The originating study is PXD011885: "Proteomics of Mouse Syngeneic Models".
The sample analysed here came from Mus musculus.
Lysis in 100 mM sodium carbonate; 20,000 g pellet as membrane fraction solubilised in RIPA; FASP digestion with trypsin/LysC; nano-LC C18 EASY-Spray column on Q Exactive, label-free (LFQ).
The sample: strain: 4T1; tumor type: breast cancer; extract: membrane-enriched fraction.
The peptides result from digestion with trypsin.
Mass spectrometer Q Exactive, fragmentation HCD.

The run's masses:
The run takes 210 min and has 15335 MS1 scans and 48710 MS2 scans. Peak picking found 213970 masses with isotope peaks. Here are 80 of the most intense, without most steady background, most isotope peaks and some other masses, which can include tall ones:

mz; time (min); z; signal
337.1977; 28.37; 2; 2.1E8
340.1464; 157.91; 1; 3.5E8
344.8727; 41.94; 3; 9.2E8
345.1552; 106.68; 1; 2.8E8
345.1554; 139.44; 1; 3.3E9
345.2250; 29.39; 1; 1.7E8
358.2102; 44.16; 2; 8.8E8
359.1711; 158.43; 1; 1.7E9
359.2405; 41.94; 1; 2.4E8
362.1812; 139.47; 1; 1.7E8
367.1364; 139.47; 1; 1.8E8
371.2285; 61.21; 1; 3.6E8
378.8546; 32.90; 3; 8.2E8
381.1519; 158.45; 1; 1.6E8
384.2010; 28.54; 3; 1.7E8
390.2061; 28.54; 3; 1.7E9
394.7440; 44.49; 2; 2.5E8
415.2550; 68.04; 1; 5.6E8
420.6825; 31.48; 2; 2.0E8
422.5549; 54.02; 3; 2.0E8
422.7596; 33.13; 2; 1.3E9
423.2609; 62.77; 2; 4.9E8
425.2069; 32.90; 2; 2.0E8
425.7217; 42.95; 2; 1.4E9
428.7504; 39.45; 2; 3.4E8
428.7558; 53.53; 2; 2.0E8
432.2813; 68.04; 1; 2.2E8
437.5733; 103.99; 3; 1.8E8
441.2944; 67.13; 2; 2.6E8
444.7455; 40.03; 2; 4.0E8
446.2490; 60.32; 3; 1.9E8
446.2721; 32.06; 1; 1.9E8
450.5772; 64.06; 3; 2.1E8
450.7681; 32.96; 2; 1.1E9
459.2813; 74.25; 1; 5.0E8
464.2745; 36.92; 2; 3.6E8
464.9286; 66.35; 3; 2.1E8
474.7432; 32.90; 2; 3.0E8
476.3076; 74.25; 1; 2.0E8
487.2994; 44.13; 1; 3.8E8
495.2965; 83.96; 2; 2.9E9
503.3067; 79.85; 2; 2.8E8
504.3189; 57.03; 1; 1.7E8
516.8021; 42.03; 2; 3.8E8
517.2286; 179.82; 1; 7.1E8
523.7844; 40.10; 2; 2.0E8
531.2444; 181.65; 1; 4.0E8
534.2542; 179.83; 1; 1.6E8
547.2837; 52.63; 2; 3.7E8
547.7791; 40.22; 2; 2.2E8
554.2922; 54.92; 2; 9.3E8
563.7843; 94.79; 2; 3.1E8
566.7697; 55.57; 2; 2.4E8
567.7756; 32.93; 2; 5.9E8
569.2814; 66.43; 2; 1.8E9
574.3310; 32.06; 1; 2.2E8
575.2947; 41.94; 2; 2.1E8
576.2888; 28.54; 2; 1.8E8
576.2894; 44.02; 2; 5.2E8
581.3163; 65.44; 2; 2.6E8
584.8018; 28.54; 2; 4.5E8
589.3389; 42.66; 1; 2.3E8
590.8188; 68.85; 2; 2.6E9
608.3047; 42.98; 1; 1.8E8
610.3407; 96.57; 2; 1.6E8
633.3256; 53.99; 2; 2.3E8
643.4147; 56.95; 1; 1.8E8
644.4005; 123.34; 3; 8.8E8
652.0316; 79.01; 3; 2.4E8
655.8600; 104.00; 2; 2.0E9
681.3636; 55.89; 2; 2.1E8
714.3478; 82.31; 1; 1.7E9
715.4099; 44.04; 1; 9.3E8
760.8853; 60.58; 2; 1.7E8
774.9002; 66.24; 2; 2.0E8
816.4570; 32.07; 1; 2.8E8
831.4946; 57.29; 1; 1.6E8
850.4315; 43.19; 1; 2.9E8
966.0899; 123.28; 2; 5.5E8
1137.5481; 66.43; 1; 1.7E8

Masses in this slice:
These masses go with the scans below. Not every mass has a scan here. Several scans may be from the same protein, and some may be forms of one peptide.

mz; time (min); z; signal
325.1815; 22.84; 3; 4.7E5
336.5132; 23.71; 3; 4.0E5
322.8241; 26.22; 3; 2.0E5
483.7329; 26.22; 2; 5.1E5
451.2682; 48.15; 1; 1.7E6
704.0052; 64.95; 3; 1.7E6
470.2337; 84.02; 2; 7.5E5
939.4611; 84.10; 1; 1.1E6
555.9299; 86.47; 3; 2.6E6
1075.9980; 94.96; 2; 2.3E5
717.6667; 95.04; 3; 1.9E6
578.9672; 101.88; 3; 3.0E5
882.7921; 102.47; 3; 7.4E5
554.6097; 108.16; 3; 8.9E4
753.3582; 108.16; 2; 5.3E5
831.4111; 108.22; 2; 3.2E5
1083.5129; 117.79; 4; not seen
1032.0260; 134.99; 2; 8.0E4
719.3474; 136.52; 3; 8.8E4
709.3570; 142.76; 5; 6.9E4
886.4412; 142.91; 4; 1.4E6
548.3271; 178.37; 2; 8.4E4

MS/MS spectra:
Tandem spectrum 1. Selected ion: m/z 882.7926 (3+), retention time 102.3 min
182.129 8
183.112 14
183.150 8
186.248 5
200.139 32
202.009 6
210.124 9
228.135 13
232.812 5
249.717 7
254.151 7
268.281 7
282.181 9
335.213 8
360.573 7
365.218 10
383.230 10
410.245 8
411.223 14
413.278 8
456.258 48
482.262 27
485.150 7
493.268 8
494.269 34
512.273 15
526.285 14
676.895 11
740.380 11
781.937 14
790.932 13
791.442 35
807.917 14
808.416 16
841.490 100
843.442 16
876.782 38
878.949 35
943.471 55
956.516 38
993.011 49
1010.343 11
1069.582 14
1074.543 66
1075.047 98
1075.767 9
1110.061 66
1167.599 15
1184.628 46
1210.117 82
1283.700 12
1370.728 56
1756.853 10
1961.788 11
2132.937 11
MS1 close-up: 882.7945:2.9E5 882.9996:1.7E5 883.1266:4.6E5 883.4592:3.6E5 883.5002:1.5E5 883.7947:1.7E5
Candidate: QVSLAYVEAAGYLTEPVNREPPSR 90%
Ions assigned:
  200.139 a2
  210.124 b2-H2O
  228.135 b2
  410.245 b4-H2O
  411.223 b4-NH3
  456.258 y4
  482.262 b5-NH3
  526.285 y9++
  807.917 y14++
  808.416 y14++ iso1
  843.442 y15++
  876.782 precursor-H2O+++
  878.949 y16++
  943.471 y17++
  993.011 y18++
  1074.543 y19++
  1075.047 y19++ iso1
  1110.061 y20++
  1210.117 y22++

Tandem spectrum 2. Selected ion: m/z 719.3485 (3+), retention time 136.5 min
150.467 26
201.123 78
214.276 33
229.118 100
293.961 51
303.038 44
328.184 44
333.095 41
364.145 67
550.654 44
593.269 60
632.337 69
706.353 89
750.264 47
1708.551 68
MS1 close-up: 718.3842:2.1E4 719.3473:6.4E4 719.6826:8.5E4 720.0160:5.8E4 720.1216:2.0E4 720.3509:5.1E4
Candidate: DIVMPTYDLTDSVLETMGR 60%
Ions assigned:
  201.123 a2
  229.118 b2
  328.184 b3
  593.269 y5
  706.353 y6

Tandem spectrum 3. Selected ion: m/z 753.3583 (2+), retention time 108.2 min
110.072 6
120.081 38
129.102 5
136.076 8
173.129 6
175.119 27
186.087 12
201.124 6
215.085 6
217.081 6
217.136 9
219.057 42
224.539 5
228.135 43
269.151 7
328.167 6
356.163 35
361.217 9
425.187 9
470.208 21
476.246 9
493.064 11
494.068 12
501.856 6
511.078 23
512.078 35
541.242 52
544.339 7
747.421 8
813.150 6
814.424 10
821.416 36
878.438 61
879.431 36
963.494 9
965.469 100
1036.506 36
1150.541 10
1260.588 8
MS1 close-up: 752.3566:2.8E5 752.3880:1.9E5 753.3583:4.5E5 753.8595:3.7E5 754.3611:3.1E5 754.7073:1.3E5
Candidate: C[+39.9949]VINASGPFTDSVR 70%
Ions assigned:
  120.081 imm. F
  175.119 y1
  186.087 int. NA
  215.085 a2
  217.081 int. TD
  228.135 int. IN
  328.167 a3
  356.163 b3
  361.217 y3
  470.208 b4
  476.246 y4
  541.242 b5
  821.416 y7
  878.438 y8
  965.469 y9
  1036.506 y10
  1150.541 y11

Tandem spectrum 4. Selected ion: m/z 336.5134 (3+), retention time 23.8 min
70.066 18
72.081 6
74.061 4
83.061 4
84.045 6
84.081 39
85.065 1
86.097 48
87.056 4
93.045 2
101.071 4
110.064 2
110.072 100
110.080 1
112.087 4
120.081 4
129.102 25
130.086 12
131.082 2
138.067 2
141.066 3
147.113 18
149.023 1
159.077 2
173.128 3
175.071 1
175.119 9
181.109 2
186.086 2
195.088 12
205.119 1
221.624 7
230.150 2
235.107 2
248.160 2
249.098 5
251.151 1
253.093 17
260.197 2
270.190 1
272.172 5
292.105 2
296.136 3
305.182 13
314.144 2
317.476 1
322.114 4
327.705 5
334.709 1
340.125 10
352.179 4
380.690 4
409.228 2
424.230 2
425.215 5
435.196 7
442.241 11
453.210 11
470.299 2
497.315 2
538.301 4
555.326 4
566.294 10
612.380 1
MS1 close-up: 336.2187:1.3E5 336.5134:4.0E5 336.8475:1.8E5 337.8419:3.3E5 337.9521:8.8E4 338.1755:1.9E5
Candidate: HDSLLHGTK 99%
Ions assigned:
  74.061 y1++
  84.081 imm. K-NH3
  86.097 imm. L/I
  110.072 imm. H
  129.102 y1-H2O
  130.086 y1-NH3
  131.082 int. GT-CO
  141.066 int. GT-H2O
  147.113 y1
  159.077 int. GT
  195.088 int. HG
  221.624 y4++
  230.150 y2-H2O
  248.160 y2
  251.151 int. LH
  253.093 b2
  296.136 int. HGT
  305.182 y3
  322.114 b3-H2O
  334.709 y6++
  340.125 b3
  352.179 b6++
  380.690 b7++
  424.230 y4-H2O
  425.215 y4-NH3
  435.196 b4-H2O
  442.241 y4
  453.210 b4
  538.301 y5-NH3
  555.326 y5
  566.294 b5

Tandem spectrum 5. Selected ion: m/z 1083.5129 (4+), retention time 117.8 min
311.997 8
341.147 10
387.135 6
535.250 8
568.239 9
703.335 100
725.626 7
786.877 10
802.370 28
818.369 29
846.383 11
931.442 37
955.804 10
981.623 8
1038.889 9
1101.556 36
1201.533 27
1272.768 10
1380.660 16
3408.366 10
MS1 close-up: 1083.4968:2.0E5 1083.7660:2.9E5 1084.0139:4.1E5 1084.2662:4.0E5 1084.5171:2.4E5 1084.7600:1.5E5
Candidate: MDDKNVVPIC[+57.0215]QPSAGVHIVMPGYYSPENMGLLDPATSDGR 60%
Ions assigned:
  341.147 int. PEN
  535.250 y5
  568.239 int. PGYYS
  703.335 y7
  786.877 y15++
  802.370 b7
  818.369 y8
  931.442 y9
  1101.556 y11

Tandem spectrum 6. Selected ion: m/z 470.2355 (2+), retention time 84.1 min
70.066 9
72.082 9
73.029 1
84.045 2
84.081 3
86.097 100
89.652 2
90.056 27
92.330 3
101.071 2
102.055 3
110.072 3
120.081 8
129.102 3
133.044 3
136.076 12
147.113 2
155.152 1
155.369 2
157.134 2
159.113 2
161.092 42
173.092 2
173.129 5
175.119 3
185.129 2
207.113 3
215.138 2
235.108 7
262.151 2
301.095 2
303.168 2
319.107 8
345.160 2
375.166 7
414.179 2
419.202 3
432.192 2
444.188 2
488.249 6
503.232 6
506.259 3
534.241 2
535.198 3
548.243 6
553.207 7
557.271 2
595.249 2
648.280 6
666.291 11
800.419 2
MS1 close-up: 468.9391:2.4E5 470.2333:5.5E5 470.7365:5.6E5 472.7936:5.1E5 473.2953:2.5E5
Candidate: TYIQC[+57.0215]IAA 95%
Ions assigned:
  84.045 imm. Q-NH3
  86.097 imm. L/I
  90.056 y1
  101.071 imm. Q
  133.044 imm. C(cam)
  136.076 imm. Y
  157.134 int. IA-CO
  161.092 y2
  185.129 int. IA
  345.160 int. C[+57.0215]IA
  488.249 b4-H2O
  506.259 b4
  648.280 b5-H2O
  666.291 b5

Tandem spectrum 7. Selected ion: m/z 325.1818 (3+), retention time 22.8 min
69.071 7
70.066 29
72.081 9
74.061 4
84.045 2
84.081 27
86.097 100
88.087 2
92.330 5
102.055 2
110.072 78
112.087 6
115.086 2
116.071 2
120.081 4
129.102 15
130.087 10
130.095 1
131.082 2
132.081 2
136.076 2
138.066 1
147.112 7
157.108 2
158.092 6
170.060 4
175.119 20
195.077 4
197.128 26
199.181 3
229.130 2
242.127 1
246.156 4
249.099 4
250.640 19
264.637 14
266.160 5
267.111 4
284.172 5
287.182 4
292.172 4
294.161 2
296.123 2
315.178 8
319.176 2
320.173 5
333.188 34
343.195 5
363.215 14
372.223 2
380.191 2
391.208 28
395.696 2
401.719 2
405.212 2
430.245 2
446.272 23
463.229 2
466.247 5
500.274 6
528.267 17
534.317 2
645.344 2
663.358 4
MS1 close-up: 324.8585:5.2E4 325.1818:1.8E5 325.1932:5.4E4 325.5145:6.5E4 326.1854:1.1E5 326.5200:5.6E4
Candidate: RYAHLSAR 99%
Ions assigned:
  86.097 imm. L/I
  110.072 imm. H
  112.087 imm. R-NH3
  136.076 imm. Y
  157.108 y1-H2O
  158.092 y1-NH3
  175.119 y1
  229.130 y2-NH3
  246.156 y2
  264.637 b4++
  292.172 y5++
  315.178 y3-H2O
  319.176 precursor-H2O+++
  320.173 b2
  333.188 y3
  363.215 a3
  391.208 b3
  446.272 y4
  500.274 a4
  528.267 b4

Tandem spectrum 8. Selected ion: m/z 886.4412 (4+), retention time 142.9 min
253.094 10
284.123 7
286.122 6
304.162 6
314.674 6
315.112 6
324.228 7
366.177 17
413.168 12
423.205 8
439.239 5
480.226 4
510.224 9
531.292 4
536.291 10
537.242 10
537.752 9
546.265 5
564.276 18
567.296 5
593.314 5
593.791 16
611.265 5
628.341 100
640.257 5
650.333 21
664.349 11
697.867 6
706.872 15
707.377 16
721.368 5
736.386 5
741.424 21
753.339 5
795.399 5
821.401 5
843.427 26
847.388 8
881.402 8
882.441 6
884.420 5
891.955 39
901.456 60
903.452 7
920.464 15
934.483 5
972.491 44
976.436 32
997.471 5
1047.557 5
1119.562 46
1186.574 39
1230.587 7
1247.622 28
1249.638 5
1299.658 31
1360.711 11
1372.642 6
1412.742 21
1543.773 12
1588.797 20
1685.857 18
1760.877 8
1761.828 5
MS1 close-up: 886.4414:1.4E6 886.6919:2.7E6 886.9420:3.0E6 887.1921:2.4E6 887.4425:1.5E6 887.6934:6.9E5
Candidate: DHLPTPGEEPLILMC[+57.0215]GPPPMIQFAC[+57.0215]LPNLER 99%
Ions assigned:
  253.094 b2
  284.123 int. PGE
  304.162 y2
  314.674 y5++
  315.112 int. C[+57.0215]GP
  324.228 int. PLI
  366.177 b3
  413.168 int. PGEE
  423.205 int. PPPM
  439.239 int. PPMI
  531.292 y4
  536.291 int. PPPMI
  546.265 b5-H2O
  564.276 b5
  567.296 int. PPMIQ
  593.791 b11++
  611.265 int. PTPGEE
  628.341 y5
  650.333 b12++
  664.349 int. PPPMIQ
  697.867 b13-H2O++
  706.872 b13++
  707.377 b13++ iso1
  741.424 y6
  843.427 y14++
  847.388 b8
  891.955 y15++
  901.456 y7
  920.464 y16++
  972.491 y8
  976.436 b9
  1119.562 y9
  1186.574 b11
  1230.587 y10-NH3
  1247.622 y10
  1299.658 b12
  1360.711 y11
  1412.742 b13
  1543.773 b14
  1588.797 y13
  1685.857 y14

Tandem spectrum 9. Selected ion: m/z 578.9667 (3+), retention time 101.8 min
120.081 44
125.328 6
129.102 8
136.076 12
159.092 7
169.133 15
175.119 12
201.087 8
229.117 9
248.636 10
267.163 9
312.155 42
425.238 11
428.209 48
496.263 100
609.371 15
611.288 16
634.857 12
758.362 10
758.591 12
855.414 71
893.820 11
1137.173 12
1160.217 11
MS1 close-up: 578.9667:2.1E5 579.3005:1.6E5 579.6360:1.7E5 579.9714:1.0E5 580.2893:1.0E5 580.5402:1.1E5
Candidate: EAAPVDLLAPFDPHSR 90%
Ions assigned:
  120.081 imm. F
  175.119 y1
  201.087 b2
  229.117 int. DL
  248.636 y4++
  312.155 int. PVD
  425.238 int. PVDL
  428.209 y7++
  496.263 y4
  611.288 y5
  758.362 y6
  855.414 y7

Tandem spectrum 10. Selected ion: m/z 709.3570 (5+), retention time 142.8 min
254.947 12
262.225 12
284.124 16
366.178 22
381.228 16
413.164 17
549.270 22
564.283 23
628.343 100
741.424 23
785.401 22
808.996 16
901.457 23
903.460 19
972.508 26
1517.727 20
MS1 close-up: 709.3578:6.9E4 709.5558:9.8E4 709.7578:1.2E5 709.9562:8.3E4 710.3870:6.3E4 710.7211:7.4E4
Same neutral mass as scan 8, in a different charge state and at about the same time. Recurring here: scan 8's b3, b5, y5, y6, y7 and y8.
Candidate: DHLPTPGEEPLILMC[+57.0215]GPPPMIQFAC[+57.0215]LPNLER 60%
Ions assigned:
  284.124 int. PGE
  366.178 b3
  564.283 b5
  628.343 y5
  741.424 y6
  901.457 y7
  972.508 y8

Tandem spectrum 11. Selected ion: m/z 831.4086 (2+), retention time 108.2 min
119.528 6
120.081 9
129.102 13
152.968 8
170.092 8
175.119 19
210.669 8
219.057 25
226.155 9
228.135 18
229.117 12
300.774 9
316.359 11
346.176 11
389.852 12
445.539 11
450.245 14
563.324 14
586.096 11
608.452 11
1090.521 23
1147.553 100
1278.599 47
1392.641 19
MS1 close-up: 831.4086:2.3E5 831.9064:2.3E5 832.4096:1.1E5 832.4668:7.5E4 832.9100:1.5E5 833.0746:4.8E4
Candidate: GVINMGSYNYLGFAR 99%
Ions assigned:
  120.081 imm. F
  129.102 a2
  175.119 y1
  228.135 int. IN
  450.245 y4
  563.324 y5
  1090.521 y9
  1147.553 y10
  1278.599 y11
  1392.641 y12

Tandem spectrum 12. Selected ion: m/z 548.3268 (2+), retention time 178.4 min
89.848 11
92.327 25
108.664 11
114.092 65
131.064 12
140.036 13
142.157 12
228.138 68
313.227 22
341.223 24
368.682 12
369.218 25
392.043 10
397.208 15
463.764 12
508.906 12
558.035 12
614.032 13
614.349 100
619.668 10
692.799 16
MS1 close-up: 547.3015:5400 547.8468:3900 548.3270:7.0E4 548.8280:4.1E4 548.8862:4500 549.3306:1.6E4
Candidate: LNLTGRAPPR with an M+1 precursor 30%
Ions assigned:
  228.138 b2
  313.227 a3
  341.223 b3
  369.218 y3

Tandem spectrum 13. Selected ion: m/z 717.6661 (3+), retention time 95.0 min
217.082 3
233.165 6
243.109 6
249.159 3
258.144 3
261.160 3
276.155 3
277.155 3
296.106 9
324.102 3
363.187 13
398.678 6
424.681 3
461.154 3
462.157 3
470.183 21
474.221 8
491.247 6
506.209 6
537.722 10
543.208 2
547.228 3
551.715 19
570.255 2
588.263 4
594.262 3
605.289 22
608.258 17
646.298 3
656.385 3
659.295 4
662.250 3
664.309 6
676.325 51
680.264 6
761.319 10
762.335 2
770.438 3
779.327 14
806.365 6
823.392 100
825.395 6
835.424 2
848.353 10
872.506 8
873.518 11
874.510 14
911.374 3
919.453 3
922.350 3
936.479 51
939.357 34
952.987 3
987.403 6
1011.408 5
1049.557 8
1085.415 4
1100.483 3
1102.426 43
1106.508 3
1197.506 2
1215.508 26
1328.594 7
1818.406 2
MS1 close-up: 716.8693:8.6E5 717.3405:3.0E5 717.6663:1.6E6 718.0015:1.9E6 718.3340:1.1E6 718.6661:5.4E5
Candidate: DPNDHTVC[+57.0215]YLLFANQSEK 99%
Ions assigned:
  217.082 int. SE
  233.165 int. LF-CO
  243.109 int. NQ
  249.159 int. YL-CO
  258.144 y2-H2O
  261.160 int. LF
  276.155 y2
  277.155 int. YL
  296.106 int. C[+57.0215]Y-CO
  324.102 int. C[+57.0215]Y
  363.187 y3
  470.183 b8++
  474.221 y4-NH3
  491.247 y4
  543.208 b9-NH3++
  551.715 b9++
  588.263 y5-NH3
  605.289 y5
  608.258 b10++
  659.295 y6-NH3
  662.250 b6-H2O
  676.325 y6
  680.264 b6
  761.319 b7-H2O
  779.327 b7
  806.365 y7-NH3
  823.392 y7
  919.453 y8-NH3
  936.479 y8
  939.357 b8
  1049.557 y9
  1102.426 b9
  1197.506 b10-H2O
  1215.508 b10
  1328.594 b11

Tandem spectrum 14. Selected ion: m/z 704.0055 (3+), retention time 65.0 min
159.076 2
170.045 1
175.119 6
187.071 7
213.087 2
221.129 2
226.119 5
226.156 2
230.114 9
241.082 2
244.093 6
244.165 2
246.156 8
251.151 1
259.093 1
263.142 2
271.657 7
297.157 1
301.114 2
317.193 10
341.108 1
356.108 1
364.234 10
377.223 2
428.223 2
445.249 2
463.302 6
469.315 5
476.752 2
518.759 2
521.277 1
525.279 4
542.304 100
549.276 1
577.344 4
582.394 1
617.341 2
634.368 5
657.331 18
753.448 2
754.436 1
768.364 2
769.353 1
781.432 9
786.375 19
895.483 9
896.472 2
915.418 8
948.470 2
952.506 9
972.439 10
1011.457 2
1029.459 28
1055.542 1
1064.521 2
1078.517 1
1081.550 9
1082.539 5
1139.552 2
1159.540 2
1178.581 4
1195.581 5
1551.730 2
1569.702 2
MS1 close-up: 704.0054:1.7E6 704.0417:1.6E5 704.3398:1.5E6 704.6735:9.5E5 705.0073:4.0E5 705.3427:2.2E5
Candidate: ILHVNGFNGEGGEEDPQAAR 99%
Ions assigned:
  159.076 int. GE-CO
  175.119 y1
  187.071 int. GE
  213.087 int. DP
  226.119 int. PQ
  241.082 int. EE-H2O
  244.093 int. GEG
  246.156 y2
  251.151 int. LH
  259.093 int. EE
  263.142 y5-NH3++
  271.657 y5++
  297.157 int. PQA
  301.114 int. NGE
  317.193 y3
  364.234 b3
  428.223 y4-NH3
  445.249 y4
  463.302 b4
  476.752 b9++
  525.279 y5-NH3
  542.304 y5
  577.344 b5
  617.341 b6-NH3
  634.368 b6
  657.331 y6
  768.364 y7-H2O
  769.353 y7-NH3
  781.432 b7
  786.375 y7
  895.483 b8
  915.418 y8
  952.506 b9
  972.439 y9
  1011.457 y10-H2O
  1029.459 y10
  1064.521 b10-NH3
  1081.550 b10
  1195.581 b12

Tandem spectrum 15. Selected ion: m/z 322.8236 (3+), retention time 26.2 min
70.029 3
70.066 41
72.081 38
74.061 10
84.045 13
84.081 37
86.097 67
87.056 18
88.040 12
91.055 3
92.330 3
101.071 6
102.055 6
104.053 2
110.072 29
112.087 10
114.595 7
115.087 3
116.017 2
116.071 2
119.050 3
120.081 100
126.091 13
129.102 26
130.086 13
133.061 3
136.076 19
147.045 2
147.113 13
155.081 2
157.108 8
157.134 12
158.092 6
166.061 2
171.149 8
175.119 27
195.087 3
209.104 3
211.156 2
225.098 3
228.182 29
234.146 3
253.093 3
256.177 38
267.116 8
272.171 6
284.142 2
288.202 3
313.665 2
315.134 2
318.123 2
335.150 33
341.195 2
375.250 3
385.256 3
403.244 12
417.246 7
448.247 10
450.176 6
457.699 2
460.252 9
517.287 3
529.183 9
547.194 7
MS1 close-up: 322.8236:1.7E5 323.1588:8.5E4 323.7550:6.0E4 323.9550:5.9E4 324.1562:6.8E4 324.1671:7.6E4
Candidate: RVFNDC[+57.0215]R 98%
Ions assigned:
  72.081 imm. V
  87.056 imm. N
  88.040 imm. D
  112.087 imm. R-NH3
  120.081 b2-NH3++
  157.108 y1-H2O
  158.092 y1-NH3
  175.119 y1
  228.182 a2
  256.177 b2
  318.123 y2-NH3
  335.150 y2
  375.250 a3
  403.244 b3
  450.176 y3
  517.287 b4
  547.194 y4-NH3

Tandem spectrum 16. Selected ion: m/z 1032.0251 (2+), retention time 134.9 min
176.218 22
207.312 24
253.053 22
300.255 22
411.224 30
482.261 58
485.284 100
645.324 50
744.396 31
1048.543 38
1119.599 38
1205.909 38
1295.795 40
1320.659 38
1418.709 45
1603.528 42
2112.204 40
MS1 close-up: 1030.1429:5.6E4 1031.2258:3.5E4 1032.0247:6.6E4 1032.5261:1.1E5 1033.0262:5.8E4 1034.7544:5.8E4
Candidate: [-17.0265]-QVSLAYVEAAGYLTEPVNR 90%
Ions assigned:
  411.224 b4
  482.261 b5
  485.284 y4
  645.324 b6
  744.396 b7
  1048.543 y9

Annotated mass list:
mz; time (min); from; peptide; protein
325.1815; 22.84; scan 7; RYAHLSAR; Fscn1
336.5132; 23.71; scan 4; HDSLLHGTK; Mcm3
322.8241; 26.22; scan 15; RVFNDC[+57.0215]R; Gnas (or a close relative)
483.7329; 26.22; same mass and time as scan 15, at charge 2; RVFNDC[+57.0215]R; Gnas (or a close relative)
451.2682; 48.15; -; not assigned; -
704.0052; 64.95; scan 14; ILHVNGFNGEGGEEDPQAAR; Gnas
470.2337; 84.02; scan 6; TYIQC[+57.0215]IAA; Cand1
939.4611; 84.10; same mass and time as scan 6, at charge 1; TYIQC[+57.0215]IAA; Cand1
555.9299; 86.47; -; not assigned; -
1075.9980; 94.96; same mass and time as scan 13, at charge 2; DPNDHTVC[+57.0215]YLLFANQSEK; Cyb5r3
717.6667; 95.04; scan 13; DPNDHTVC[+57.0215]YLLFANQSEK; Cyb5r3
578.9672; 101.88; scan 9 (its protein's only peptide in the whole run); EAAPVDLLAPFDPHSR; Itpripl2 (rests on one peptide)
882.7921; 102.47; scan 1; QVSLAYVEAAGYLTEPVNREPPSR; Gpd2
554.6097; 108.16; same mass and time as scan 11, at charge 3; GVINMGSYNYLGFAR; Sptlc2
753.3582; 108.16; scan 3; C[+39.9949]VINASGPFTDSVR (uncertain); Gpd2, if the peptide is right
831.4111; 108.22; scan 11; GVINMGSYNYLGFAR; Sptlc2
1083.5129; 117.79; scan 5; MDDKNVVPIC[+57.0215]QPSAGVHIVMPGYYSPENMGLLDPATSDGR (uncertain); Gpd2, if the peptide is right
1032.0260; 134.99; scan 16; [-17.0265]-QVSLAYVEAAGYLTEPVNR; Gpd2
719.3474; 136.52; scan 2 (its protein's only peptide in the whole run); DIVMPTYDLTDSVLETMGR (uncertain); Poglut2, if the peptide is right (rests on one peptide)
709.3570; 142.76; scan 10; DHLPTPGEEPLILMC[+57.0215]GPPPMIQFAC[+57.0215]LPNLER (uncertain); Cyb5r3, if the peptide is right
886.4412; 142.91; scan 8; DHLPTPGEEPLILMC[+57.0215]GPPPMIQFAC[+57.0215]LPNLER; Cyb5r3
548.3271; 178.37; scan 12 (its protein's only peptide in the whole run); LNLTGRAPPR with an M+1 precursor (only a guess); Anapc1, if the peptide is right (rests on one peptide)

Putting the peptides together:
- Scans 1 and 16: 2 peptides of Glycerol-3-phosphate dehydrogenase, mitochondrial (Gpd2, Q64521). These scans cover residues 34-57 of its 727 residues. Scans 3 and 5 may belong here too.
- Scans 8 and 13: 2 peptides of NADH-cytochrome b5 reductase 3 (Cyb5r3, Q9DCN2). These scans cover residues 197-214 and 260-290 of its 301 residues. Scan 10 may belong here too.
- Scans 14 and 15: 2 peptides of Guanine nucleotide-binding protein G(s) subunit alpha isoforms XLas (Gnas, Q6R0H7). These scans cover residues 801-820 and 1113-1119 of its 1133 residues. 1 of the peptides could also come from a close relative.